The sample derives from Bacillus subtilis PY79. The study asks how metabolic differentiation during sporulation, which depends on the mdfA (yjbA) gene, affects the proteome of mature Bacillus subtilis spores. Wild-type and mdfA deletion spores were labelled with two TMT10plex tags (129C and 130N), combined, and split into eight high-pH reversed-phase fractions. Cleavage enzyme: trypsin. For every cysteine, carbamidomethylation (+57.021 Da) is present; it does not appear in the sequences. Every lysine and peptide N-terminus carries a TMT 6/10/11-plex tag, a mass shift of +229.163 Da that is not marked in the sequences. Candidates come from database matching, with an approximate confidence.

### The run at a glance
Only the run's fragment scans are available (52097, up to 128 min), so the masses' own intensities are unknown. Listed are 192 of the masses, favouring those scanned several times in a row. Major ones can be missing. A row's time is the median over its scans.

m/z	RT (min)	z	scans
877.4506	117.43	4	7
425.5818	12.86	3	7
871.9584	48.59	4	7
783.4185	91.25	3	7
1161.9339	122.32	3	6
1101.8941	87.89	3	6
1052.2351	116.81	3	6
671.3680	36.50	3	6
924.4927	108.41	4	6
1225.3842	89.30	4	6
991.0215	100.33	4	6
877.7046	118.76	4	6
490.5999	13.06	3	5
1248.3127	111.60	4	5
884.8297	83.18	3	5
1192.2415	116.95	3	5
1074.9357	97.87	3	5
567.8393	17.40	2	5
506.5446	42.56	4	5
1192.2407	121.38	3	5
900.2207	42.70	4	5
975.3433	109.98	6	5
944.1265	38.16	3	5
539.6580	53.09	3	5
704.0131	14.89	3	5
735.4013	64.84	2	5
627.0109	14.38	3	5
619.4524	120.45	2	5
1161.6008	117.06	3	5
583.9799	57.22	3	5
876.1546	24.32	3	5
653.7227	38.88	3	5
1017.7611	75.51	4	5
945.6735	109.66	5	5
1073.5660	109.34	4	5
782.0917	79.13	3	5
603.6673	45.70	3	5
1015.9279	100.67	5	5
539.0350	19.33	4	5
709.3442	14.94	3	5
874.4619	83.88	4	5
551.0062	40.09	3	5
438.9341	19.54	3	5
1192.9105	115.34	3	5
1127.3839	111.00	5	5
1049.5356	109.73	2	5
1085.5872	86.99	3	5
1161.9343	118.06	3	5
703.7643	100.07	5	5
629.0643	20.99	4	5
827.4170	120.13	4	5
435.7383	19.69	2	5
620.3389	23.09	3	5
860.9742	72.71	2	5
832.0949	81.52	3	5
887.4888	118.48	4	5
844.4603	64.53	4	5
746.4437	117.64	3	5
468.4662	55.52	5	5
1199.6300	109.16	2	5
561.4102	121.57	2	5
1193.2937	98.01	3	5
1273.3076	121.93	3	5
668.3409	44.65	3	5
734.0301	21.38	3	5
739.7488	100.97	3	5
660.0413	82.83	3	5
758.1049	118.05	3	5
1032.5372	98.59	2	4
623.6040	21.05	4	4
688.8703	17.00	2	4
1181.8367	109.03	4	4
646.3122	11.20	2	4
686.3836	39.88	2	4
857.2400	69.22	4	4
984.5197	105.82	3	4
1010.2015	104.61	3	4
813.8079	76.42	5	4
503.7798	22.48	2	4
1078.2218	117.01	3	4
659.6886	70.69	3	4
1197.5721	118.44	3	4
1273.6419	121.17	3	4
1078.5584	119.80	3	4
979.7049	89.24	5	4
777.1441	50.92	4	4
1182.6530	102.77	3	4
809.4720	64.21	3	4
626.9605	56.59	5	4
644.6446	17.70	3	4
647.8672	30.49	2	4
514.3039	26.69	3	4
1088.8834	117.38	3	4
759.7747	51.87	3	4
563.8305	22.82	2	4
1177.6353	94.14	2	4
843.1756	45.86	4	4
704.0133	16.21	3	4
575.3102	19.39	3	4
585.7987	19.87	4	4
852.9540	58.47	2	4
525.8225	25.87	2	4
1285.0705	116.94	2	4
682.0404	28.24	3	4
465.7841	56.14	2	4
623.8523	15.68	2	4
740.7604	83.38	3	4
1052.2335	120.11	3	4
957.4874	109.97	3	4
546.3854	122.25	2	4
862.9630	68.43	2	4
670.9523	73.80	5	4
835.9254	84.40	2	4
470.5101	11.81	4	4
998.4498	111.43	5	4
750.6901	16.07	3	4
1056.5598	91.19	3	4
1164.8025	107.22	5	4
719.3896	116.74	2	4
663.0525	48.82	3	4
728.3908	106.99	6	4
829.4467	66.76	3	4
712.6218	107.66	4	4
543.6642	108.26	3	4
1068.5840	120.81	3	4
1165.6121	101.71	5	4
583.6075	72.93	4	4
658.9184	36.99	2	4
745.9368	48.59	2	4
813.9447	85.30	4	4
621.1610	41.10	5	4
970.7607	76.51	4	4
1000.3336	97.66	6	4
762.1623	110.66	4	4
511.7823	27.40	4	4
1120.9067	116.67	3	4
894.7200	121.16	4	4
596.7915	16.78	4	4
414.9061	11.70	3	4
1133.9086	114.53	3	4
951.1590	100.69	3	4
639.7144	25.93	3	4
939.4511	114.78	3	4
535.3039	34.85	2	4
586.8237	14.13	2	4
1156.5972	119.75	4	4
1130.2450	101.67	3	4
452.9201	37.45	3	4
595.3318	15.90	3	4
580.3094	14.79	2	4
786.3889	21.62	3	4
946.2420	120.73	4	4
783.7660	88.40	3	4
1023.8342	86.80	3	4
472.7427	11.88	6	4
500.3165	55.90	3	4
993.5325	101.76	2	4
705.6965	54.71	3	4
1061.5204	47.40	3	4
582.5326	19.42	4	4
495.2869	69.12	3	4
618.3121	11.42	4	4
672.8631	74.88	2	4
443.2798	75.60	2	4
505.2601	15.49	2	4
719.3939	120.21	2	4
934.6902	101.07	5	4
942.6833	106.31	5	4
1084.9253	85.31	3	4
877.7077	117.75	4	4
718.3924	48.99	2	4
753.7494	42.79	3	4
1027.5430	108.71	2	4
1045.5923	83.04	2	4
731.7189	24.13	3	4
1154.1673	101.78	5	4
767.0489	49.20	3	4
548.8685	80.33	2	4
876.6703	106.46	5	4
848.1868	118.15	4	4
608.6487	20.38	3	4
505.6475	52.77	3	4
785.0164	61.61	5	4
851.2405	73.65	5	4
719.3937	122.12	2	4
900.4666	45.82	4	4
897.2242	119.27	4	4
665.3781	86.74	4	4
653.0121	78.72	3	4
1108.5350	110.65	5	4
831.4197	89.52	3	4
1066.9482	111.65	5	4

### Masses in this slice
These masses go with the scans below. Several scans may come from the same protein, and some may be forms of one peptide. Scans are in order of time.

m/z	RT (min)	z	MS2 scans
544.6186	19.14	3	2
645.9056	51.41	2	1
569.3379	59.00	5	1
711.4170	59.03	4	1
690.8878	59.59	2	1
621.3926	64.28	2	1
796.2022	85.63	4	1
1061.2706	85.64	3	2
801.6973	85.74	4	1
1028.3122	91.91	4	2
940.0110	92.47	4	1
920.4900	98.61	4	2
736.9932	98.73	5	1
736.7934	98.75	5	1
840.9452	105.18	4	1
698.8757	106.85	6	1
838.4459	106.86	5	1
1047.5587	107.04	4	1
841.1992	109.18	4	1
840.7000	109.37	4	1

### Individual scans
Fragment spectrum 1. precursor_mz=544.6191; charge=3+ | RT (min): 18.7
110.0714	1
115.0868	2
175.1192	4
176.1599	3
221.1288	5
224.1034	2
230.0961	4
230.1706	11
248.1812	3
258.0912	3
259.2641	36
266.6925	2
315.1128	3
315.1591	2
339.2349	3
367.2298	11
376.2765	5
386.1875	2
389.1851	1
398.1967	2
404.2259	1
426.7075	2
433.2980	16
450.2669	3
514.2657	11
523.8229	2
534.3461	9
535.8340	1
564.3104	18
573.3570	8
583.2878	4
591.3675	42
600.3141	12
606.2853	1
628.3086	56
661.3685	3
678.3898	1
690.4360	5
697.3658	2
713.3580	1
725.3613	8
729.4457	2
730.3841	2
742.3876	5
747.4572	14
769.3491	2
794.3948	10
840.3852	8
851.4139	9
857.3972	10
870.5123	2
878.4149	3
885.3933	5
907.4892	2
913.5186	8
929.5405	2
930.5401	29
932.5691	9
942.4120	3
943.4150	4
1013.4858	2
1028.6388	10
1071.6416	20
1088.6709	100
What it could be: {"HM(+15.99)NPCGVGTGK": "near certain"}
From: Bifunctional purine biosynthesis protein PurH (purH, P12048)
Fragment annotation: immonium H = 110.0714, intact tag = 230.1706, PCG internal = 315.1128, a1 = 339.2349, b1 = 367.2298, y1 = 376.2765, y2 = 433.2980, b2-CH4SO = 450.2669, b2 = 514.2657, y3 = 534.3461, b3-CH4SO = 564.3104, y4-H2O = 573.3570, y4 = 591.3675, a3 = 600.3141, b3 = 628.3086, y5 = 690.4360, a4 = 697.3658, b4 = 725.3613, y6-H2O = 729.4457, y6 = 747.4572, a5 = 857.3972, b6-CH4SO = 878.4149, b5 = 885.3933, y7 = 907.4892, b6 = 942.4120

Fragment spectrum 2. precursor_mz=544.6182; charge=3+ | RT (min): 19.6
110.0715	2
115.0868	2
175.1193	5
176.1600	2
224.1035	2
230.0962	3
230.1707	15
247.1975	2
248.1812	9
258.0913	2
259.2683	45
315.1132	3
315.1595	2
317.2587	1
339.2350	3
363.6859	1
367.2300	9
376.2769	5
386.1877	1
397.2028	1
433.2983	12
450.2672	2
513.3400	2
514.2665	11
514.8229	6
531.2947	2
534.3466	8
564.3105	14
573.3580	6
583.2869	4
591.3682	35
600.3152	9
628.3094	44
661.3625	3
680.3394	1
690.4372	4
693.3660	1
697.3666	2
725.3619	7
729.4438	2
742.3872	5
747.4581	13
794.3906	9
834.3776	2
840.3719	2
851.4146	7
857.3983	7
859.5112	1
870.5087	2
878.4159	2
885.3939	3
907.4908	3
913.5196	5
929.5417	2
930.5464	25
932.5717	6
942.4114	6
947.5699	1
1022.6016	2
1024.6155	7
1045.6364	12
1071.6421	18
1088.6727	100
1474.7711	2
The same precursor as scan 1. Recurring here: that scan's b6, y1, y2, y3, y4, y5, y6 and y7.
What it could be: {"HM(+15.99)NPCGVGTGK": "near certain"}
From: Bifunctional purine biosynthesis protein PurH (purH, P12048)
Fragment annotation: immonium H = 110.0715, intact tag = 230.1707, PCG internal = 315.1132, a1 = 339.2350, b1 = 367.2300, y1 = 376.2769, y2 = 433.2983, b2-CH4SO = 450.2672, b2 = 514.2665, y3 = 534.3466, b3-CH4SO = 564.3105, y4-H2O = 573.3580, y4 = 591.3682, a3 = 600.3152, b3 = 628.3094, b4-CH4SO = 661.3625, y5 = 690.4372, a4 = 697.3666, b4 = 725.3619, y6-H2O = 729.4438, y6 = 747.4581, a5 = 857.3983, b6-CH4SO = 878.4159, b5 = 885.3939, y7 = 907.4908, b6 = 942.4114

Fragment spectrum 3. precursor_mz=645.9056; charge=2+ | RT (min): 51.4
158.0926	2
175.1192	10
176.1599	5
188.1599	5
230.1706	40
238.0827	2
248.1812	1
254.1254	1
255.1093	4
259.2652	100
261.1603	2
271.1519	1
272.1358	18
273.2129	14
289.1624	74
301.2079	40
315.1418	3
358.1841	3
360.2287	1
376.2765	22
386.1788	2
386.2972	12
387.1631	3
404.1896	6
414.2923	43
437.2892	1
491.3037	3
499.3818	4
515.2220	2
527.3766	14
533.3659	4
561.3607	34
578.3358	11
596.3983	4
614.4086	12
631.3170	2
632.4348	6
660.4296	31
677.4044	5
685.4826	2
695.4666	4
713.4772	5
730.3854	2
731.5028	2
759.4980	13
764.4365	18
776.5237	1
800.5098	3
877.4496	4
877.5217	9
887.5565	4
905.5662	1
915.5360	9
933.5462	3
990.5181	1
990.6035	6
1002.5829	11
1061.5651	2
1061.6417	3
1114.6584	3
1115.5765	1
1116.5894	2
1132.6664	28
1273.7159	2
What it could be: {"ALISVSDK": "near certain"}
From: Bifunctional purine biosynthesis protein PurH (purH, P12048)
Fragment annotation: intact tag = 230.1706, a1 = 273.2129, b1 = 301.2079, y1 = 376.2765, a2 = 386.2972, b2 = 414.2923, y2 = 491.3037, a3 = 499.3818, b3 = 527.3766, y3 = 578.3358, b4-H2O = 596.3983, b4 = 614.4086, y4 = 677.4044, a5 = 685.4826, b5-H2O = 695.4666, b5 = 713.4772, y5 = 764.4365, b6 = 800.5098, y6 = 877.5217, b7 = 915.5360, y7 = 990.6035

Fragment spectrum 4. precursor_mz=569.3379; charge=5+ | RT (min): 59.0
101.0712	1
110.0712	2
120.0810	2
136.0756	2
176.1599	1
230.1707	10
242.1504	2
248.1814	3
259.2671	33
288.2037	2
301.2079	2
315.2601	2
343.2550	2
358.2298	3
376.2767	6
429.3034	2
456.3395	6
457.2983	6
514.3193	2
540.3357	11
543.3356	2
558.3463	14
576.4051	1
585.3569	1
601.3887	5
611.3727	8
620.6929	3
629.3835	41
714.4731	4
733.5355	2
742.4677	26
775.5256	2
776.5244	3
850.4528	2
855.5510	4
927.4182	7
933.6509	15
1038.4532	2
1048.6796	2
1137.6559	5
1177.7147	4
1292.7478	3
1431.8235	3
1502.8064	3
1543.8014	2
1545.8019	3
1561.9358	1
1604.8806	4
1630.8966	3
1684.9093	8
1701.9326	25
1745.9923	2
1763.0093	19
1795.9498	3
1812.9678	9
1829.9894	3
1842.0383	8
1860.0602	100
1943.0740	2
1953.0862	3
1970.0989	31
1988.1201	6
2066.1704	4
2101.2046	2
What it could be: {"AGVTAIIQPGGSIRDEDSIKK": "near certain"}
From: Bifunctional purine biosynthesis protein PurH (purH, P12048)
Fragment annotation: immonium Q = 101.0712, intact tag = 230.1707, IQ internal = 242.1504, b1 = 301.2079, b2 = 358.2298, y1 = 376.2767, a3 = 429.3034, b3 = 457.2983, b4-H2O = 540.3357, b4 = 558.3463, a5 = 601.3887, b5-H2O = 611.3727, y13+++ = 620.6929, b5 = 629.3835, a6 = 714.4731, y2 = 733.5355, b6 = 742.4677, b7 = 855.5510, y4 = 933.6509, y5 = 1048.6796, y6 = 1177.7147, y7 = 1292.7478, y8-NH3 = 1431.8235, y9 = 1561.9358, y12-NH3 = 1745.9923, y12 = 1763.0093, y13-H2O = 1842.0383, y13 = 1860.0602, y14-H2O = 1970.0989, y14 = 1988.1201, y15 = 2101.2046

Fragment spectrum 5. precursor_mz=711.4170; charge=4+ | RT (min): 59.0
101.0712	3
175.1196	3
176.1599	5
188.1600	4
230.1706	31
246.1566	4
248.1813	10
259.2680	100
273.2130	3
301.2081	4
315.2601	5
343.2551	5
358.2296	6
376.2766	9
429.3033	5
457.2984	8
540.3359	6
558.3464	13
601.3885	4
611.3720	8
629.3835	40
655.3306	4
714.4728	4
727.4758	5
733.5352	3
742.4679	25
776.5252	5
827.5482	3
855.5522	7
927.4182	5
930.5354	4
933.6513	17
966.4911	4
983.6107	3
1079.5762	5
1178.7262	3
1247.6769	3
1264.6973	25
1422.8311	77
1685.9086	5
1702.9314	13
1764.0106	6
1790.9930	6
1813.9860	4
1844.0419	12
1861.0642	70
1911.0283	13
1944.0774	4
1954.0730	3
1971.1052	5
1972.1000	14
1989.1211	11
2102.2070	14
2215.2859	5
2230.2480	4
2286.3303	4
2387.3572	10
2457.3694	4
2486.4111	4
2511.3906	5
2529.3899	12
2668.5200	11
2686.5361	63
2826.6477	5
The same neutral mass as scan 4, at another charge and at about the same time. Recurring here: that scan's b3, b4, b5, b6, b7, y1, y2 and y4.
What it could be: {"AGVTAIIQPGGSIRDEDSIKK": "very likely"}
From: Bifunctional purine biosynthesis protein PurH (purH, P12048)
Fragment annotation: immonium Q = 101.0712, intact tag = 230.1706, a1 = 273.2130, b1 = 301.2081, b2 = 358.2296, y1 = 376.2766, a3 = 429.3033, b3 = 457.2984, b4-H2O = 540.3359, b4 = 558.3464, a5 = 601.3885, b5-H2O = 611.3720, b5 = 629.3835, a6 = 714.4728, y2 = 733.5352, b6 = 742.4679, b7 = 855.5522, y13++ = 930.5354, y4 = 933.6513, b8 = 983.6107, y14-NH3 = 1971.1052

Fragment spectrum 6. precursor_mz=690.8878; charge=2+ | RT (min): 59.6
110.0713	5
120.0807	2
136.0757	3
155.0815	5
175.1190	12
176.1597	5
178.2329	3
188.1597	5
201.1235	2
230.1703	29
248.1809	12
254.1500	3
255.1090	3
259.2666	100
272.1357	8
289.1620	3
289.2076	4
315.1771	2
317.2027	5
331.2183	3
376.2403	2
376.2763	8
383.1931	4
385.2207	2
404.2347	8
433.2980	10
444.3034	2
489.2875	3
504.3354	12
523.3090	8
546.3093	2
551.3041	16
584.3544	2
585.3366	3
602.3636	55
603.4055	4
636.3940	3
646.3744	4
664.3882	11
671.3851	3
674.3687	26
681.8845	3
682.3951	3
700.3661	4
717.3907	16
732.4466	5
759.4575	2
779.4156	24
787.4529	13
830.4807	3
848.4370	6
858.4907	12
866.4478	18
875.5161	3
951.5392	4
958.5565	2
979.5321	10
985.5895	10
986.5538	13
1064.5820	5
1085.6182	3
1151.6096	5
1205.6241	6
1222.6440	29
What it could be: {"SSFIN(+0.98)SLINR": "near certain"}
From: Probable GTP-binding protein EngB (engB, P38424)
Fragment annotation: immonium F = 120.0807, y1 = 175.1190, intact tag = 230.1703, y2-NH3 = 272.1357, y2 = 289.1620, a1 = 289.2076, b1 = 317.2027, a2 = 376.2403, y3-NH3 = 385.2207, b2 = 404.2347, a3 = 523.3090, b3 = 551.3041, y5-H2O = 584.3544, y5-NH3 = 585.3366, y5 = 602.3636, a4 = 636.3940, b4-H2O = 646.3744, b4 = 664.3882, parent-H2O++ = 681.8845, y6-NH3 = 700.3661, y6 = 717.3907, b5 = 779.4156, y7 = 830.4807, b6-H2O = 848.4370, b6 = 866.4478, a7 = 951.5392, b7 = 979.5321, y9 = 1064.5820

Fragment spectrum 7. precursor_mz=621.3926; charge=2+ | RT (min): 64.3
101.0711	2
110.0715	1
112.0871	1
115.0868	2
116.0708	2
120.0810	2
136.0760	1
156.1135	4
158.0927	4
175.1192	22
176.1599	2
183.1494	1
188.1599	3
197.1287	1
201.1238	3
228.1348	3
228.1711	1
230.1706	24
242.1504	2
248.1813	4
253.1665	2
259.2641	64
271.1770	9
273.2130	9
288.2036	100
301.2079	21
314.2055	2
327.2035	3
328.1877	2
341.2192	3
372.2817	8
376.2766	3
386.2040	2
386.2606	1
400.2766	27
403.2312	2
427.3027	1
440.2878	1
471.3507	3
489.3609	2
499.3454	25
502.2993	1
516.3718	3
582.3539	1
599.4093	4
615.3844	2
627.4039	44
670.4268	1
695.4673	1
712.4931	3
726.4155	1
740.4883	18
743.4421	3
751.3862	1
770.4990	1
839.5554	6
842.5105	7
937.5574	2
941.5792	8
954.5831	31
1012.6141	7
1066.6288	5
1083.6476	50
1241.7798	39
What it could be: {"AVVQIVDLR": "near certain"}
From: Probable GTP-binding protein EngB (engB, P38424)
Fragment annotation: immonium Q = 101.0711, immonium R-NH3 = 112.0871, y1-NH3 = 158.0927, y1 = 175.1192, VQ internal = 228.1348, intact tag = 230.1706, QI internal = 242.1504, y2-NH3 = 271.1770, a1 = 273.2130, y2 = 288.2036, b1 = 301.2079, VVQ internal = 327.2035, IVD internal = 328.1877, VQI internal = 341.2192, a2 = 372.2817, y3-NH3 = 386.2040, b2 = 400.2766, y3 = 403.2312, VVQI internal = 440.2878, a3 = 471.3507, b3 = 499.3454, y4 = 502.2993, a4 = 599.4093, y5 = 615.3844, b4 = 627.4039, a5 = 712.4931, y6-NH3 = 726.4155, b5 = 740.4883, y6 = 743.4421, b6 = 839.5554, y7 = 842.5105, b7-NH3 = 937.5574, y8 = 941.5792, b7 = 954.5831, parent = 1241.7798

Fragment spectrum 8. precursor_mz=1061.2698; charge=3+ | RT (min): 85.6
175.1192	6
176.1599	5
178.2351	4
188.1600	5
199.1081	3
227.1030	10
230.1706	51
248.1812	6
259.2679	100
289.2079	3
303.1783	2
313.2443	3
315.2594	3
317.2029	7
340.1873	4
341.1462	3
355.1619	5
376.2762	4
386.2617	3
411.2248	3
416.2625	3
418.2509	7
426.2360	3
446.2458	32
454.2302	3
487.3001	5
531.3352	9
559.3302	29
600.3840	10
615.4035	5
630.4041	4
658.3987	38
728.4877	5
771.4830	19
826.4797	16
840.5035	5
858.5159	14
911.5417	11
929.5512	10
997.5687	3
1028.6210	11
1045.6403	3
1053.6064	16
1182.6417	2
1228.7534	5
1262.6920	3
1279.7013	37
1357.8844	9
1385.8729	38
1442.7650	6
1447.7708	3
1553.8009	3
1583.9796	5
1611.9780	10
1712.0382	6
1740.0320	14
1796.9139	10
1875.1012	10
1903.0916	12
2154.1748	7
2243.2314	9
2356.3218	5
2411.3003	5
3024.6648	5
What it could be: {"SEIVISAVKPEQYPEGGLPEIALAGR": "near certain"}
From: Probable GTP-binding protein EngB (engB, P38424)
Fragment annotation: y1 = 175.1192, PE-CO internal = 199.1081, PE internal = 227.1030, intact tag = 230.1706, a1 = 289.2079, y3 = 303.1783, b1 = 317.2029, LPE internal = 340.1873, PEGG internal = 341.1462, PEQ internal = 355.1619, PEIA internal = 411.2248, y4 = 416.2625, a2 = 418.2509, b2 = 446.2458, PEGGL internal = 454.2302, y5 = 487.3001, a3 = 531.3352, b3 = 559.3302, y6 = 600.3840, SAVK internal = 615.4035, a4 = 630.4041, b4 = 658.3987, b5 = 771.4830, y8 = 826.4797, b6-H2O = 840.5035, b6 = 858.5159, b7-H2O = 911.5417, b7 = 929.5512, b8 = 1028.6210, y11 = 1053.6064, y12 = 1182.6417, y13 = 1279.7013, a9 = 1357.8844, b9 = 1385.8729, y14 = 1442.7650, y15-NH3 = 1553.8009, a11 = 1583.9796, b11 = 1611.9780, a12 = 1712.0382, b12 = 1740.0320, y17 = 1796.9139, a13 = 1875.1012, b13 = 1903.0916, y18 = 2154.1748, b17 = 2243.2314, b18 = 2356.3218, y21 = 2411.3003

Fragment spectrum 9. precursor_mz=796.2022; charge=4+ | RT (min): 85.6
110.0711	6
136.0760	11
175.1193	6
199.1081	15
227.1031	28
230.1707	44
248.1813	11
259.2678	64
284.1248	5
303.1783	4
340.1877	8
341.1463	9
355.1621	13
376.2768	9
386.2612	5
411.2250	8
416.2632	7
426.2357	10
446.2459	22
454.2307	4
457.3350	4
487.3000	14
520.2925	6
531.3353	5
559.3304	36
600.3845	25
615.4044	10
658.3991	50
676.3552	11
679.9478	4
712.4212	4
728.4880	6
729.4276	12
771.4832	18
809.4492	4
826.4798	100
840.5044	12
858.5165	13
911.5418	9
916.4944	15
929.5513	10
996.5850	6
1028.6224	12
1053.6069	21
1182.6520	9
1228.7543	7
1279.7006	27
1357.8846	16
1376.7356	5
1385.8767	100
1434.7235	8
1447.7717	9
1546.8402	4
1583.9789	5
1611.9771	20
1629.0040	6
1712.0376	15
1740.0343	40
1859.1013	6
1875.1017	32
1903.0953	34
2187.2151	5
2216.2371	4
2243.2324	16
The same neutral mass as scan 8, at another charge and at about the same time. Recurring here: that scan's y3, y4, y5, y6, y8, y11, y12 and y13.
What it could be: {"SEIVISAVKPEQYPEGGLPEIALAGR": "near certain"}
From: Probable GTP-binding protein EngB (engB, P38424)
Fragment annotation: immonium Y = 136.0760, y1 = 175.1193, PE-CO internal = 199.1081, PE internal = 227.1031, intact tag = 230.1707, PEG internal = 284.1248, y3 = 303.1783, LPE internal = 340.1877, PEGG internal = 341.1463, PEQ internal = 355.1621, PEIA internal = 411.2250, y4 = 416.2632, b2 = 446.2459, PEGGL internal = 454.2307, VK internal = 457.3350, y5 = 487.3000, a3 = 531.3353, b3 = 559.3304, y6 = 600.3845, SAVK internal = 615.4044, b4 = 658.3991, KPEQ internal = 712.4212, y7 = 729.4276, b5 = 771.4832, y8-NH3 = 809.4492, y8 = 826.4798, b6-H2O = 840.5044, b6 = 858.5165, b7-H2O = 911.5418, b7 = 929.5513, y10 = 996.5850, b8 = 1028.6224, y11 = 1053.6069, y12 = 1182.6520, y13 = 1279.7006, a9 = 1357.8846, b9 = 1385.8767, a11 = 1583.9789, b11 = 1611.9771, a12 = 1712.0376, b12 = 1740.0343, a13 = 1875.1017, b13 = 1903.0953, b17 = 2243.2324

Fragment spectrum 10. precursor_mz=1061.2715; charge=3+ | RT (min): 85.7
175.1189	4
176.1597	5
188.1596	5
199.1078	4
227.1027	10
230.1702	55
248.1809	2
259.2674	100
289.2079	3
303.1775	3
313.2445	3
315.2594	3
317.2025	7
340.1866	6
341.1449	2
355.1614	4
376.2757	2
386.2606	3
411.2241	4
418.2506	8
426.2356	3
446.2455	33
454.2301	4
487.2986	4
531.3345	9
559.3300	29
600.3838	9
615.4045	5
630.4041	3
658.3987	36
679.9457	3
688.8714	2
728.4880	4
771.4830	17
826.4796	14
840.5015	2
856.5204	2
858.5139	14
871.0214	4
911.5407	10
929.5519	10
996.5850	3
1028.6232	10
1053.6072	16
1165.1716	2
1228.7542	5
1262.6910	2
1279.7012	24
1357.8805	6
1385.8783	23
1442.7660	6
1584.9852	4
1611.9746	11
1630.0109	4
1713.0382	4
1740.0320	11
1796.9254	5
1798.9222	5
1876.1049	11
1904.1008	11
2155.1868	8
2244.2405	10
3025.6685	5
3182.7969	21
Same precursor as scan 8 and at about the same time. The peaks in common include scan 8's y3, y5, y6, y8, y11, y13, y14 and y17.
What it could be: {"SEIVISAVKPEQYPEGGLPEIALAGR": "near certain"}
From: Probable GTP-binding protein EngB (engB, P38424)
Fragment annotation: y1 = 175.1189, PE-CO internal = 199.1078, PE internal = 227.1027, intact tag = 230.1702, a1 = 289.2079, y3 = 303.1775, b1 = 317.2025, LPE internal = 340.1866, PEGG internal = 341.1449, PEQ internal = 355.1614, PEIA internal = 411.2241, a2 = 418.2506, b2 = 446.2455, PEGGL internal = 454.2301, y5 = 487.2986, a3 = 531.3345, b3 = 559.3300, y6 = 600.3838, SAVK internal = 615.4045, a4 = 630.4041, b4 = 658.3987, b5 = 771.4830, y8 = 826.4796, b6-H2O = 840.5015, b6 = 858.5139, b7-H2O = 911.5407, b7 = 929.5519, y10 = 996.5850, b8 = 1028.6232, y11 = 1053.6072, y13 = 1279.7012, a9 = 1357.8805, b9 = 1385.8783, y14 = 1442.7660, b11 = 1611.9746, b12 = 1740.0320, y17 = 1796.9254

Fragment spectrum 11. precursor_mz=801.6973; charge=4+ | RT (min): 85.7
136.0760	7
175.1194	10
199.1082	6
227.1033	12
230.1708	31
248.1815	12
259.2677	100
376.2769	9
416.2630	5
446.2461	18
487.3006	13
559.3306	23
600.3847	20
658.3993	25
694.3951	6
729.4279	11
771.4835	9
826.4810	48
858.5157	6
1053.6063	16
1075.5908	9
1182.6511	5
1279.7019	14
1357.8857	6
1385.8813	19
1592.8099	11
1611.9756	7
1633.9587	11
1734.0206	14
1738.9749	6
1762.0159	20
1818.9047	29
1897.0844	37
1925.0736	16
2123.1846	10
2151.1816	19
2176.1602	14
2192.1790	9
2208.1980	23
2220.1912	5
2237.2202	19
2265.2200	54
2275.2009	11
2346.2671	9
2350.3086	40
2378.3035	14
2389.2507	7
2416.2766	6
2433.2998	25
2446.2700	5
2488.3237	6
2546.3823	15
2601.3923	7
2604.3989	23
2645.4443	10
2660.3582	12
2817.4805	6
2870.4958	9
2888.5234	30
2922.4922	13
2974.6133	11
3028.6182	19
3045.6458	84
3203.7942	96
Compared with scan 10, the neutral mass is about 21.97 Da heavier. The peaks in common include scan 10's b6, b9, y1, y5, y6, y8, y11 and y13. Moved by the same mass: that scan's b11 to 1633.9587, b12 to 1762.0159, y17 to 1818.9047.
What it could be: {"SEIVISAVKPEQYPEGGLPEIALAGR with a sodium ion in place of a proton (+21.982 Da) (unlocalised)": "very likely"}
From: Probable GTP-binding protein EngB (engB, P38424)
Fragment annotation: immonium Y = 136.0760, y1 = 175.1194, PE-CO internal = 199.1082, PE internal = 227.1033, intact tag = 230.1708, y4 = 416.2630, b2 = 446.2461, y5 = 487.3006, b3 = 559.3306, y6 = 600.3847, b4 = 658.3993, y7 = 729.4279, b5 = 771.4835, y8 = 826.4810, b6 = 858.5157, y11 = 1053.6063, y12 = 1182.6511, y13 = 1279.7019, a9 = 1357.8857, b9 = 1385.8813, b11 = 1633.9587, a12 = 1734.0206, b12 = 1762.0159, y17 = 1818.9047, a13 = 1897.0844, b13 = 1925.0736, a15 = 2123.1846, b15 = 2151.1816, y18 = 2176.1602, b16 = 2208.1980, a17 = 2237.2202, b17 = 2265.2200, y20 = 2346.2671, a18 = 2350.3086, b18 = 2378.3035, y21-NH3 = 2416.2766, y21 = 2433.2998, y22 = 2546.3823, b20 = 2604.3989, y23 = 2645.4443, parent = 3203.7942

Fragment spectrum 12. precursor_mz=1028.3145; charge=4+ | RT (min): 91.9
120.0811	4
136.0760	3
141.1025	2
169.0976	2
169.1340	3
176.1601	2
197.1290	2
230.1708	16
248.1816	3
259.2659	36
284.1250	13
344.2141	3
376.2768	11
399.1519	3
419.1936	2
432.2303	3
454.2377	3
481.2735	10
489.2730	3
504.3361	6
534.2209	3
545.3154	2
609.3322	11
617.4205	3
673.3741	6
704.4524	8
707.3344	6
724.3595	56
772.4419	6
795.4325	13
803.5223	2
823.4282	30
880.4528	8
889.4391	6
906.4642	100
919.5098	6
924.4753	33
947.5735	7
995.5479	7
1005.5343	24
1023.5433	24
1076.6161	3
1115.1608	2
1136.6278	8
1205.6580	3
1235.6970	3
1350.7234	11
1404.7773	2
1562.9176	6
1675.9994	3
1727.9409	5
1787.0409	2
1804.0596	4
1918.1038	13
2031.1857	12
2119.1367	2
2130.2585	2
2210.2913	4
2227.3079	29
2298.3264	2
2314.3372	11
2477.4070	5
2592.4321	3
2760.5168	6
What it could be: {"NHQDVTVIVDPADYSPVLNQIKEEGSVSLQK": "near certain"}
From: Bifunctional purine biosynthesis protein PurH (purH, P12048)
Fragment annotation: immonium Y = 136.0760, PA-CO internal = 141.1025, PA internal = 169.0976, PV-CO internal = 169.1340, PV internal = 197.1290, intact tag = 230.1708, DPA internal = 284.1250, b1 = 344.2141, y1 = 376.2768, DPAD internal = 399.1519, b2 = 481.2735, y2 = 504.3361, PADYS internal = 534.2209, b3 = 609.3322, y3 = 617.4205, KEEG internal = 673.3741, y4 = 704.4524, b4-NH3 = 707.3344, b4 = 724.3595, a5 = 795.4325, y5 = 803.5223, b5 = 823.4282, b6-H2O = 906.4642, b6 = 924.4753, y7 = 947.5735, a7 = 995.5479, b7-H2O = 1005.5343, b7 = 1023.5433, y8 = 1076.6161, b8 = 1136.6278, y9 = 1205.6580, b9 = 1235.6970, b10 = 1350.7234, y10 = 1562.9176, y11 = 1675.9994, y12-NH3 = 1787.0409, y12 = 1804.0596, y13 = 1918.1038, y14 = 2031.1857, y15 = 2130.2585, y16-NH3 = 2210.2913, y16 = 2227.3079, y17 = 2314.3372, y18 = 2477.4070, y19 = 2592.4321, y21 = 2760.5168

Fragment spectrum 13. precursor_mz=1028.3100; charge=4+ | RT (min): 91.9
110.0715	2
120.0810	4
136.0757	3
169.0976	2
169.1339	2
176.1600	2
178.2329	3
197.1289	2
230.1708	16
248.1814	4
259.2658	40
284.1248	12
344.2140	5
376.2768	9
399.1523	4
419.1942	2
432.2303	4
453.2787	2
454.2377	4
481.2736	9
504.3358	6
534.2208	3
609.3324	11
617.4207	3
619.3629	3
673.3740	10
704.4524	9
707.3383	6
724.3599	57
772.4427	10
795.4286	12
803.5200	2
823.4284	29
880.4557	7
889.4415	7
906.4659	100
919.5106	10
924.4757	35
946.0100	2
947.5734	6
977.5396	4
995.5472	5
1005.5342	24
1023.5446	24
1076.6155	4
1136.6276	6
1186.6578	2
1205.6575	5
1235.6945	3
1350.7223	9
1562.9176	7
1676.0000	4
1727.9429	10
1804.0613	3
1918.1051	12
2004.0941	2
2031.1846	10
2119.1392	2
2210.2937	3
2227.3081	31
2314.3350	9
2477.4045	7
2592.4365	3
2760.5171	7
Same precursor as scan 12 and at about the same time. The peaks in common include scan 12's y12, y13, y14, y16, y17, y18, y19 and y21.
What it could be: {"NHQDVTVIVDPADYSPVLNQIKEEGSVSLQK": "near certain"}
From: Bifunctional purine biosynthesis protein PurH (purH, P12048)
Fragment annotation: immonium H = 110.0715, immonium Y = 136.0757, PA internal = 169.0976, PV-CO internal = 169.1339, PV internal = 197.1289, intact tag = 230.1708, DPA internal = 284.1248, b1 = 344.2140, y1 = 376.2768, DPAD internal = 399.1523, a2 = 453.2787, b2 = 481.2736, y2 = 504.3358, PADYS internal = 534.2208, b3 = 609.3324, y3 = 617.4207, KEEG internal = 673.3740, y4 = 704.4524, b4-NH3 = 707.3383, b4 = 724.3599, a5 = 795.4286, y5 = 803.5200, b5 = 823.4284, b6-H2O = 906.4659, b6 = 924.4757, y7 = 947.5734, a7 = 995.5472, b7-H2O = 1005.5342, b7 = 1023.5446, y8 = 1076.6155, b8 = 1136.6276, y9 = 1205.6575, b9 = 1235.6945, b10 = 1350.7223, y10 = 1562.9176, y11 = 1676.0000, y12 = 1804.0613, y13 = 1918.1051, y14 = 2031.1846, y16-NH3 = 2210.2937, y16 = 2227.3081, y17 = 2314.3350, y18 = 2477.4045, y19 = 2592.4365, y21 = 2760.5171

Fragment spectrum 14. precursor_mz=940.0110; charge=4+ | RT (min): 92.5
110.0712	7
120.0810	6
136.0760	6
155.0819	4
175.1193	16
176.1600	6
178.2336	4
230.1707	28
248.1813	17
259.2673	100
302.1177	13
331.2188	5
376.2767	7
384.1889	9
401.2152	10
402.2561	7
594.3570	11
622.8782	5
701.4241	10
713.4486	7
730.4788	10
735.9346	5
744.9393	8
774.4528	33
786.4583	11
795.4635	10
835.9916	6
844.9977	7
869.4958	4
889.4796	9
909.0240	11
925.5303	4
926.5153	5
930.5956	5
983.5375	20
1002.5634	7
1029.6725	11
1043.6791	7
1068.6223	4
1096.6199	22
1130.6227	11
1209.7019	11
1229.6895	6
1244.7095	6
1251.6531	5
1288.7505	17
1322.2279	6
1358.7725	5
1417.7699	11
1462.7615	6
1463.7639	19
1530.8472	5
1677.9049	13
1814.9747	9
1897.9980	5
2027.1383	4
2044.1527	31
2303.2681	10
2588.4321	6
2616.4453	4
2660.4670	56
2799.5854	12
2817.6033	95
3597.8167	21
What it could be: {"QLTSVQGGLLIQDLDMHGFDDAEISIPTKR via the M+1 peak": "toss-up"}
From: Bifunctional purine biosynthesis protein PurH (purH, P12048), if the peptide is right
Fragment annotation: immonium H = 110.0712, immonium F = 120.0810, y1 = 175.1193, intact tag = 230.1707, y4-NH3 = 713.4486, y4 = 730.4788, b6-NH3 = 869.4958, b7-H2O = 925.5303, b7-NH3 = 926.5153, y6 = 930.5956, b8-NH3 = 983.5375, y7 = 1043.6791, b9-NH3 = 1096.6199, b10-NH3 = 1209.7019, y13 = 1677.9049, y14 = 1814.9747

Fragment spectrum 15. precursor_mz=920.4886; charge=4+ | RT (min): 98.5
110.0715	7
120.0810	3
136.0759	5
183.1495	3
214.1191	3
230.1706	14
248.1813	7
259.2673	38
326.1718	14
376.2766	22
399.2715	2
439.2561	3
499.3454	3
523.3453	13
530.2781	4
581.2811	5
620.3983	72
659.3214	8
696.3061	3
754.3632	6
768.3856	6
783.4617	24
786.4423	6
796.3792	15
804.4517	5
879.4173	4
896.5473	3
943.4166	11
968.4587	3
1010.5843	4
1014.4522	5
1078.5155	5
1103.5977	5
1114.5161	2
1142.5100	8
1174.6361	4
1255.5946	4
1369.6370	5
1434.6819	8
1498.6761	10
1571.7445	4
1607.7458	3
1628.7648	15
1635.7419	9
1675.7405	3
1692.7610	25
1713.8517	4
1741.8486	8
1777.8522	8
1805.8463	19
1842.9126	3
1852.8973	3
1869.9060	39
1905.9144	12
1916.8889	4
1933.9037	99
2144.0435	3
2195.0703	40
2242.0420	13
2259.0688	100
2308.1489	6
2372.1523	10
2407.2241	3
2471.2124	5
What it could be: {"GNEEHM(+15.99)AQINEHGIQPIDLVVVNLYPFK": "near certain"}
From: Bifunctional purine biosynthesis protein PurH (purH, P12048)
Fragment annotation: immonium H = 110.0715, immonium F = 120.0810, immonium Y = 136.0759, VN internal = 214.1191, intact tag = 230.1706, PID internal = 326.1718, y1 = 376.2766, PIDL internal = 439.2561, y2 = 523.3453, b3 = 530.2781, y3 = 620.3983, b4 = 659.3214, a5 = 768.3856, y4 = 783.4617, b5 = 796.3792, b6-CH4SO = 879.4173, y5 = 896.5473, b6 = 943.4166, y6 = 1010.5843, b7 = 1014.4522, b8-CH4SO = 1078.5155, a8 = 1114.5161, b8 = 1142.5100, b9 = 1255.5946, b10 = 1369.6370, b11-CH4SO = 1434.6819, b11 = 1498.6761, b12-CH4SO = 1571.7445, a12 = 1607.7458, b13-CH4SO = 1628.7648, b12 = 1635.7419, b13-NH3 = 1675.7405, b13 = 1692.7610, b14-CH4SO = 1741.8486, a14 = 1777.8522, b14 = 1805.8463, b15-CH4SO = 1869.9060, a15 = 1905.9144, b15-NH3 = 1916.8889, b15 = 1933.9037, b17 = 2144.0435, b18-CH4SO = 2195.0703, b18-NH3 = 2242.0420, b18 = 2259.0688, b19-CH4SO = 2308.1489, b19 = 2372.1523, b20-CH4SO = 2407.2241, b20 = 2471.2124

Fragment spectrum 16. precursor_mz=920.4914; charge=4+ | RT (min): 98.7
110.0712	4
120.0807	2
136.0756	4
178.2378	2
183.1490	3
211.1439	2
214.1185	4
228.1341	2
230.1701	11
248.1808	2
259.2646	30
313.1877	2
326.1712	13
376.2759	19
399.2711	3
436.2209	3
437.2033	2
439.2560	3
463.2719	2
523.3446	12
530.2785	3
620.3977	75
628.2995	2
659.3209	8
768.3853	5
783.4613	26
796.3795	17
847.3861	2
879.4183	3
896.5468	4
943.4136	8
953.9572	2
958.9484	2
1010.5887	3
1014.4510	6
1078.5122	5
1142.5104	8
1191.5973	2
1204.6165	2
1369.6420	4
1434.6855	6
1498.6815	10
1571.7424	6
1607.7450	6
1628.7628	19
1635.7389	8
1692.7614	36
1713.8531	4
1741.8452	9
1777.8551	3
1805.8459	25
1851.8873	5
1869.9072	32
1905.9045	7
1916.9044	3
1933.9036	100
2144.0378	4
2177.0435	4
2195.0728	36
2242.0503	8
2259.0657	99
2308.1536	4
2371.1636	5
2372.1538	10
Same precursor as scan 15 and at about the same time. The peaks in common include scan 15's b18, b19, y1, y2, y3, y4, y5 and y6.
What it could be: {"GNEEHM(+15.99)AQINEHGIQPIDLVVVNLYPFK": "near certain"}
From: Bifunctional purine biosynthesis protein PurH (purH, P12048)
Fragment annotation: immonium H = 110.0712, immonium F = 120.0807, immonium Y = 136.0756, PI-CO internal = 183.1490, PI internal = 211.1439, VN internal = 214.1185, IN internal = 228.1341, intact tag = 230.1701, AQI internal = 313.1877, PID internal = 326.1712, y1 = 376.2759, PIDL internal = 439.2560, y2 = 523.3446, b3 = 530.2785, y3 = 620.3977, b9++ = 628.2995, b4 = 659.3209, a5 = 768.3853, y4 = 783.4613, b5 = 796.3795, b6-CH4SO = 879.4183, y5 = 896.5468, b6 = 943.4136, b15-NH3++ = 958.9484, y6 = 1010.5887, b7 = 1014.4510, b8-CH4SO = 1078.5122, b8 = 1142.5104, b9-CH4SO = 1191.5973, b10 = 1369.6420, b11-CH4SO = 1434.6855, b11 = 1498.6815, b12-CH4SO = 1571.7424, a12 = 1607.7450, b13-CH4SO = 1628.7628, b12 = 1635.7389, b13 = 1692.7614, b14-CH4SO = 1741.8452, a14 = 1777.8551, b14 = 1805.8459, b15-CH4SO = 1869.9072, a15 = 1905.9045, b15 = 1933.9036, b17 = 2144.0378, b18-CH4SO = 2195.0728, b18-NH3 = 2242.0503, b18 = 2259.0657, b19-CH4SO = 2308.1536, b19 = 2372.1538

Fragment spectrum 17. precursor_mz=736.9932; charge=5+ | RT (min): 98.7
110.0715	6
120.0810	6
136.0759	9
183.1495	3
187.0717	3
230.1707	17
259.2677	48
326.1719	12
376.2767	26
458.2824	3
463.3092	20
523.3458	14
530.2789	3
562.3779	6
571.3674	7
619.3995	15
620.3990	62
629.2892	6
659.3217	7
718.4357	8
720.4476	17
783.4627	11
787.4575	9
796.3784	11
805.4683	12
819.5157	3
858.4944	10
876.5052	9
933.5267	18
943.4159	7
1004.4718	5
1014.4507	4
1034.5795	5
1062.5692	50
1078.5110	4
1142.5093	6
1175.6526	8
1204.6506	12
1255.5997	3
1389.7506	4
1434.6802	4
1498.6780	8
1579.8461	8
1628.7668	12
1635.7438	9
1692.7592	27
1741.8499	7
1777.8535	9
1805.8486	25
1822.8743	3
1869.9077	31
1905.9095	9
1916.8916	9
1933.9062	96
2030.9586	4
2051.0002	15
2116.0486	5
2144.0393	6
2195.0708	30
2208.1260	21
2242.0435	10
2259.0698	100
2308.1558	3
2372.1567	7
What it could be: {"GNEEHM(+15.99)AQINEHGIQPIDLVVVNLYPFK via the M+2 peak": "very likely", "GNEEHM(+15.99)AQINEHGIQPIDLVVVN(+0.98)LYPFK via the M+1 peak": "long shot"}
Either deamidation, or the instrument picked a heavier isotope.
From: Bifunctional purine biosynthesis protein PurH (purH, P12048)
Fragment annotation for the first candidate: immonium H = 110.0715, immonium F = 120.0810, immonium Y = 136.0759, intact tag = 230.1707, PID internal = 326.1719, y1 = 376.2767, y2 = 523.3458, b3 = 530.2789, y3 = 620.3990, b4 = 659.3217, y4 = 783.4627, b5 = 796.3784, b6 = 943.4159, b7 = 1014.4507, b8-CH4SO = 1078.5110, b8 = 1142.5093, b9 = 1255.5997, b11-CH4SO = 1434.6802, b11 = 1498.6780, b13-CH4SO = 1628.7668, b12 = 1635.7438, b13 = 1692.7592, b14-CH4SO = 1741.8499, a14 = 1777.8535, b14 = 1805.8486, b15-CH4SO = 1869.9077, a15 = 1905.9095, b15-NH3 = 1916.8916, b15 = 1933.9062, b16 = 2030.9586, a17 = 2116.0486, b17 = 2144.0393, b18-CH4SO = 2195.0708, b18-NH3 = 2242.0435, b18 = 2259.0698, b19-CH4SO = 2308.1558, b19 = 2372.1567

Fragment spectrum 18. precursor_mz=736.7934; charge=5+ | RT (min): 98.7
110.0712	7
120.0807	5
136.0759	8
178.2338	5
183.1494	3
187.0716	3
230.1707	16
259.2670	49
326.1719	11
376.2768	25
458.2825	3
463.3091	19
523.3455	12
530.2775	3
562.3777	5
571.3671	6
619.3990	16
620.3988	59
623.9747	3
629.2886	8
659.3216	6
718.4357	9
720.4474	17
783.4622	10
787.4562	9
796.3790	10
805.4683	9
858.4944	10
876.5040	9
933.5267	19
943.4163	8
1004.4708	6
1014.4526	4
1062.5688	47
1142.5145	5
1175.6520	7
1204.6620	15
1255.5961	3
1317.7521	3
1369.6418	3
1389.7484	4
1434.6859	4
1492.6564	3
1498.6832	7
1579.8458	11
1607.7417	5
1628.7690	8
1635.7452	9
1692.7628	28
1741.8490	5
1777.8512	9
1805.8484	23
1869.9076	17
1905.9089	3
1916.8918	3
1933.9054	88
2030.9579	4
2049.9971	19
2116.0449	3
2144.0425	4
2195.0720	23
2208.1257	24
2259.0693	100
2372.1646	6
What it could be: {"GNEEHM(+15.99)AQINEHGIQPIDLVVVNLYPFK via the M+1 peak": "very likely"}
From: Bifunctional purine biosynthesis protein PurH (purH, P12048)
Fragment annotation: immonium H = 110.0712, immonium F = 120.0807, immonium Y = 136.0759, intact tag = 230.1707, PID internal = 326.1719, y1 = 376.2768, y2 = 523.3455, b3 = 530.2775, y3 = 620.3988, b4 = 659.3216, y4 = 783.4622, b5 = 796.3790, b6 = 943.4163, b7 = 1014.4526, b8 = 1142.5145, b9 = 1255.5961, b10 = 1369.6418, b11-CH4SO = 1434.6859, b11 = 1498.6832, a12 = 1607.7417, b13-CH4SO = 1628.7690, b12 = 1635.7452, b13 = 1692.7628, b14-CH4SO = 1741.8490, a14 = 1777.8512, b14 = 1805.8484, b15-CH4SO = 1869.9076, a15 = 1905.9089, b15-NH3 = 1916.8918, b15 = 1933.9054, b16 = 2030.9579, a17 = 2116.0449, b17 = 2144.0425, b18-CH4SO = 2195.0720, b18 = 2259.0693, b19 = 2372.1646

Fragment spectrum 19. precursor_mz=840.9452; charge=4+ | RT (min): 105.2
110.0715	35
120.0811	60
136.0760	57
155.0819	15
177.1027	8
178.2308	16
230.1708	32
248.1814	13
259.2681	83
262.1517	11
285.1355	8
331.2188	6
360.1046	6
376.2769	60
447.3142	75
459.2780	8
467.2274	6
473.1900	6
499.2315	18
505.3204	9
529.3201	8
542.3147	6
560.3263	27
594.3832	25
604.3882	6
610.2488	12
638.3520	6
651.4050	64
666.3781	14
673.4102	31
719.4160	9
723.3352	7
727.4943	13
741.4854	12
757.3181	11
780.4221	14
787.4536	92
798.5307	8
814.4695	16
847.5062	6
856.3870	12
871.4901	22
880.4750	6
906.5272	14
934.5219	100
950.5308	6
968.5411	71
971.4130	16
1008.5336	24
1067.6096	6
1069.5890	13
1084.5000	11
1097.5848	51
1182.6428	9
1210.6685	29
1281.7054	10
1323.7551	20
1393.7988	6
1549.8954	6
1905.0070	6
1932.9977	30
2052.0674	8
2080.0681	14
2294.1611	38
What it could be: {"TQTLNFYIIN(+0.98)DELHFVDVPGYGFAK": "likely", "TQTLNFYIINDELHFVDVPGYGFAK via the M+1 peak": "long shot"}
Either deamidation, or the instrument picked a heavier isotope.
From: Probable GTP-binding protein EngB (engB, P38424)
Fragment annotation for the first candidate: immonium H = 110.0715, immonium F = 120.0811, immonium Y = 136.0760, PG internal = 155.0819, intact tag = 230.1708, HF internal = 285.1355, b1 = 331.2188, N(+0.98)DE internal = 360.1046, y1 = 376.2769, y2 = 447.3142, b2 = 459.2780, IN(+0.98)DE internal = 473.1900, HFVD internal = 499.2315, b3-H2O = 542.3147, b3 = 560.3263, y3 = 594.3832, y4 = 651.4050, b4 = 673.4102, b5 = 787.4536, y5 = 814.4695, y6 = 871.4901, a6 = 906.5272, b6 = 934.5219, y7 = 968.5411, y8 = 1067.6096, a7 = 1069.5890, b7 = 1097.5848, y9 = 1182.6428, b8 = 1210.6685, y10 = 1281.7054, b9 = 1323.7551, a14 = 1905.0070, b14 = 1932.9977, a15 = 2052.0674, b15 = 2080.0681, b17 = 2294.1611

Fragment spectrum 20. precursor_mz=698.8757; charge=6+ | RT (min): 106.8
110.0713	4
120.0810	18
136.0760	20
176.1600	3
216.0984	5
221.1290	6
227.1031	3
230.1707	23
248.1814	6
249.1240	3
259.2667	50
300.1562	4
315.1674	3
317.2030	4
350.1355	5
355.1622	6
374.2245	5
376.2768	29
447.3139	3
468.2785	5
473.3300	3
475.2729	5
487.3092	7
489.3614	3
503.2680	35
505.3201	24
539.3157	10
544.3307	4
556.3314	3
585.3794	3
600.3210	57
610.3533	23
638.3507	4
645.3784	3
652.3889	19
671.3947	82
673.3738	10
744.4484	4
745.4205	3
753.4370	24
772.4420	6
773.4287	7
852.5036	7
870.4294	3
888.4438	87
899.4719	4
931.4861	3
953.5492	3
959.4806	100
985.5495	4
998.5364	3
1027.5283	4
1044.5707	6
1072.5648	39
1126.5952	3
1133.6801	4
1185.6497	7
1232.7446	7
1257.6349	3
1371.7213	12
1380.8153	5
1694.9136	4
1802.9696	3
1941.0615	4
What it could be: {"HTAAYDALIADYLTNVVGEKEPEQFTVTFEK via the M+1 peak": "toss-up", "HTAAYDALIADYLTDVVGEKEPEQFTVTFEK": "toss-up"}
Another sequence also explains some of the peaks.
From: Bifunctional purine biosynthesis protein PurH (purH, P12048), if the peptide is right
Fragment annotation for the first candidate: immonium H = 110.0713, immonium F = 120.0810, immonium Y = 136.0760, TN internal = 216.0984, FT-CO internal = 221.1290, EP internal = 227.1031, intact tag = 230.1707, FT internal = 249.1240, DAL internal = 300.1562, TNV internal = 315.1674, AYD internal = 350.1355, PEQ internal = 355.1622, y1 = 376.2768, b2 = 468.2785, y2-H2O = 487.3092, y2 = 505.3201, b3 = 539.3157, GEK internal = 544.3307, b4 = 610.3533, y3 = 652.3889, GEKE internal = 673.3738, y4 = 753.4370, y5 = 852.5036, b6-H2O = 870.4294, b6 = 888.4438, a7 = 931.4861, y6 = 953.5492, b7 = 959.4806, a8 = 1044.5707, b8 = 1072.5648, b9 = 1185.6497, b11 = 1371.7213

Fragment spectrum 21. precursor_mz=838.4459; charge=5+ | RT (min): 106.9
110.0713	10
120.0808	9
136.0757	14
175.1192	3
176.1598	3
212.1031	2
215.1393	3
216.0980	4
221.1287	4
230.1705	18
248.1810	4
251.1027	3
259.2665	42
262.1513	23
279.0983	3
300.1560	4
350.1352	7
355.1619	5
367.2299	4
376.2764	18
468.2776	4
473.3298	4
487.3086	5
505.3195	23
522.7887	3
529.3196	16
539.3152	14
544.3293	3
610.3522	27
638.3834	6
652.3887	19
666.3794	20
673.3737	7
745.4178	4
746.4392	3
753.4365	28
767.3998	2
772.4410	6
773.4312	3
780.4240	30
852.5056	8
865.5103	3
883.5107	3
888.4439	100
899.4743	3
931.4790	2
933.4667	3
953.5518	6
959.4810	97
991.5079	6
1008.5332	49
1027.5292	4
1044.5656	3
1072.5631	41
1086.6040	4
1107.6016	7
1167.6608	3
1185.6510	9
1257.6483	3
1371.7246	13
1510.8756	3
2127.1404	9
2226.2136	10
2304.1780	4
What it could be: {"HTAAYDALIADYLTDVVGEKEPEQFTVTFEK": "near certain"}
From: Bifunctional purine biosynthesis protein PurH (purH, P12048) (or a close relative)
Fragment annotation: immonium H = 110.0713, immonium F = 120.0808, immonium Y = 136.0757, LT internal = 215.1393, intact tag = 230.1705, YD-CO internal = 251.1027, YD internal = 279.0983, DAL internal = 300.1560, AYD internal = 350.1352, PEQ internal = 355.1619, b1 = 367.2299, y1 = 376.2764, b2 = 468.2776, y2-H2O = 487.3086, y2 = 505.3195, b3 = 539.3152, GEK internal = 544.3293, b4 = 610.3522, y3 = 652.3887, GEKE internal = 673.3737, y4 = 753.4365, y5 = 852.5056, b6 = 888.4439, y6 = 953.5518, b7 = 959.4810, a8 = 1044.5656, b8 = 1072.5631, b9 = 1185.6510, b11 = 1371.7246, y14 = 2127.1404, y15 = 2226.2136

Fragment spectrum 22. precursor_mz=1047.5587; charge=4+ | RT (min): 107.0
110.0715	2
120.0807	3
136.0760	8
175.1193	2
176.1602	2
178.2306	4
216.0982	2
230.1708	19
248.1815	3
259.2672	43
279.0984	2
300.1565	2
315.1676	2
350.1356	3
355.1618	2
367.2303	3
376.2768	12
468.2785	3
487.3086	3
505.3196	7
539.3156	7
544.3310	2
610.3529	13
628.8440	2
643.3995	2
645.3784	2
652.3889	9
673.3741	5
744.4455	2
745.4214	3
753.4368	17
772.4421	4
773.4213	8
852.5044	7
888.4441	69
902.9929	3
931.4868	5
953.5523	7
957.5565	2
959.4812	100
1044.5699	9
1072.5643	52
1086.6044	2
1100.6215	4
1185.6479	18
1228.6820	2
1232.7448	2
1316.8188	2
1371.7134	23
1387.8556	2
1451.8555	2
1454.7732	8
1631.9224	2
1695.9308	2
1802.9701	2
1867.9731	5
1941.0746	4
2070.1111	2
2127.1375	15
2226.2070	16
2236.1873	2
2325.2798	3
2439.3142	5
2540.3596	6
What it could be: {"HTAAYDALIADYLTNVVGEKEPEQFTVTFEK": "near certain"}
From: Bifunctional purine biosynthesis protein PurH (purH, P12048)
Fragment annotation: immonium H = 110.0715, immonium F = 120.0807, immonium Y = 136.0760, TN internal = 216.0982, intact tag = 230.1708, YD internal = 279.0984, DAL internal = 300.1565, TNV internal = 315.1676, AYD internal = 350.1356, PEQ internal = 355.1618, b1 = 367.2303, y1 = 376.2768, b2 = 468.2785, y2-H2O = 487.3086, y2 = 505.3196, b3 = 539.3156, GEK internal = 544.3310, b4 = 610.3529, b10++ = 628.8440, VGEK internal = 643.3995, y3 = 652.3889, GEKE internal = 673.3741, a5 = 745.4214, y4 = 753.4368, b5 = 773.4213, y5 = 852.5044, b6 = 888.4441, a7 = 931.4868, y6 = 953.5523, b7 = 959.4812, a8 = 1044.5699, b8 = 1072.5643, y7 = 1100.6215, b9 = 1185.6479, y8 = 1228.6820, b11 = 1371.7134, y10 = 1454.7732, y12 = 1941.0746, y13 = 2070.1111, y14 = 2127.1375, y15 = 2226.2070, y16 = 2325.2798, y17 = 2439.3142, y18 = 2540.3596

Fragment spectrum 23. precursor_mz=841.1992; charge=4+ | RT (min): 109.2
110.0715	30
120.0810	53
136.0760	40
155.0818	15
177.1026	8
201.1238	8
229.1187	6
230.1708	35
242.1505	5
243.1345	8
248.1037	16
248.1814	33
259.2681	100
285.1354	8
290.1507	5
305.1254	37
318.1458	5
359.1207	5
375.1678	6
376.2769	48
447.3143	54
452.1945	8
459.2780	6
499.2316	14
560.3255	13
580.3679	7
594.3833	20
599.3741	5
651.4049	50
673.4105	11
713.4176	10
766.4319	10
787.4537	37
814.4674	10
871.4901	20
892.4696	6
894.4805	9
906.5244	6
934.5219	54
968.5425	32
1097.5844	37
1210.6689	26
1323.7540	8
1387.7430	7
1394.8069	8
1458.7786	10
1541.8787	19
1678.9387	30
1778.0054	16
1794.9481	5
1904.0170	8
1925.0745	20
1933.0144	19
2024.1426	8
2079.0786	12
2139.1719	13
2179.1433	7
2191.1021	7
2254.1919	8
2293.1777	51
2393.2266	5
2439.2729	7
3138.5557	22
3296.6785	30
What it could be: {"TQTLNFYIINDELHFVDVPGYGFAK via the M+2 peak": "near certain"}
From: Probable GTP-binding protein EngB (engB, P38424)
Fragment annotation: immonium H = 110.0715, immonium F = 120.0810, immonium Y = 136.0760, PG internal = 155.0818, intact tag = 230.1708, EL internal = 243.1345, HF internal = 285.1354, PGY internal = 318.1458, NDE internal = 359.1207, PGYG internal = 375.1678, y1 = 376.2769, y2 = 447.3143, b2 = 459.2780, HFVD internal = 499.2316, b3 = 560.3255, y3 = 594.3833, y4 = 651.4049, b4 = 673.4105, b5 = 787.4537, y5 = 814.4674, y6 = 871.4901, a6 = 906.5244, b6 = 934.5219, y7 = 968.5425, b7 = 1097.5844, b8 = 1210.6689, b9 = 1323.7540, b13 = 1794.9481, b15 = 2079.0786, b17 = 2293.1777

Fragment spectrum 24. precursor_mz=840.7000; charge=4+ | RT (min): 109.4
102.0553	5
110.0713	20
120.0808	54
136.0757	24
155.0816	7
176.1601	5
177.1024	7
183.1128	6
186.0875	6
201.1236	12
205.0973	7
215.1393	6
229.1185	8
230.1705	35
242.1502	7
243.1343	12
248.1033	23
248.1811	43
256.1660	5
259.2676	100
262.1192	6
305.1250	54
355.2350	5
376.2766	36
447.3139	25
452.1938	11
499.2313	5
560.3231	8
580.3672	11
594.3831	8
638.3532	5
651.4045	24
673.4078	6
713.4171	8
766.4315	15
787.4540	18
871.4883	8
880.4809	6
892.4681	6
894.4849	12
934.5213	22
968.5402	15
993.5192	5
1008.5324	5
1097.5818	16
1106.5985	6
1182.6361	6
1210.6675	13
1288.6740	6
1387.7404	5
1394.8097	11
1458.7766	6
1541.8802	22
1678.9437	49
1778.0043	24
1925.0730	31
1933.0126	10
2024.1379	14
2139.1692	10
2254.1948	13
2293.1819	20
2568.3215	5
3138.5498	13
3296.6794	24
What it could be: {"TQTLNFYIINDELHFVDVPGYGFAK": "near certain"}
From: Probable GTP-binding protein EngB (engB, P38424)
Fragment annotation: immonium E = 102.0553, immonium H = 110.0713, immonium F = 120.0808, immonium Y = 136.0757, intact tag = 230.1705, y1 = 376.2766, y2 = 447.3139, HFVD internal = 499.2313, b3 = 560.3231, y3 = 594.3831, y4 = 651.4045, b4 = 673.4078, b5 = 787.4540, y6 = 871.4883, b6 = 934.5213, y7 = 968.5402, b7 = 1097.5818, y9 = 1182.6361, b8 = 1210.6675, b17 = 2293.1819

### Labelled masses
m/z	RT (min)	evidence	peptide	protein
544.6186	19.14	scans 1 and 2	HM(+15.99)NPCGVGTGK	purH
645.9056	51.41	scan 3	ALISVSDK	purH
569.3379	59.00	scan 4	AGVTAIIQPGGSIRDEDSIKK	purH
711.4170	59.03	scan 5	AGVTAIIQPGGSIRDEDSIKK	purH
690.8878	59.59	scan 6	SSFIN(+0.98)SLINR	engB
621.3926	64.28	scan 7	AVVQIVDLR	engB
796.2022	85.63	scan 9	SEIVISAVKPEQYPEGGLPEIALAGR	engB
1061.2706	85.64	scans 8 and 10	SEIVISAVKPEQYPEGGLPEIALAGR	engB
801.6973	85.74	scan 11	SEIVISAVKPEQYPEGGLPEIALAGR with a sodium ion in place of a proton (+21.982 Da); the site is not settled	engB
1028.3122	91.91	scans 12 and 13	NHQDVTVIVDPADYSPVLNQIKEEGSVSLQK	purH
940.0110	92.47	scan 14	QLTSVQGGLLIQDLDMHGFDDAEISIPTKR via the M+1 peak (uncertain)	purH, if the peptide is right
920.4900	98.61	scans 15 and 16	GNEEHM(+15.99)AQINEHGIQPIDLVVVNLYPFK	purH
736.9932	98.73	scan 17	GNEEHM(+15.99)AQINEHGIQPIDLVVVNLYPFK via the M+2 peak	purH
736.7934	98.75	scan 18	GNEEHM(+15.99)AQINEHGIQPIDLVVVNLYPFK via the M+1 peak	purH
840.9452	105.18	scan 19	TQTLNFYIIN(+0.98)DELHFVDVPGYGFAK (uncertain)	engB
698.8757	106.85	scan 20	HTAAYDALIADYLTNVVGEKEPEQFTVTFEK via the M+1 peak (only a guess)	purH, if the peptide is right
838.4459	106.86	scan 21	HTAAYDALIADYLTDVVGEKEPEQFTVTFEK	purH (or a close relative)
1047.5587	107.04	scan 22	HTAAYDALIADYLTNVVGEKEPEQFTVTFEK	purH
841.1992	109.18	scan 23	TQTLNFYIINDELHFVDVPGYGFAK via the M+2 peak	engB
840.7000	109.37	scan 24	TQTLNFYIINDELHFVDVPGYGFAK	engB

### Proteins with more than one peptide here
- Scans 1, 2, 3, 4, 5, 12, 13, 15, 16, 17, 18, 21 and 22: 7 peptides of Bifunctional purine biosynthesis protein PurH (purH, P12048). These scans cover residues 6-13, 80-107, 138-168, 179-209, 275-285 and 474-494 of its 512 residues. 1 of the peptides could also come from a close relative. Scans 14 and 20 may belong here too.
- Scans 6, 7, 8, 9, 10, 11, 19, 23 and 24: 4 peptides of Probable GTP-binding protein EngB (engB, P38424). These scans cover residues 6-31, 37-46, 59-83 and 108-116 of its 195 residues.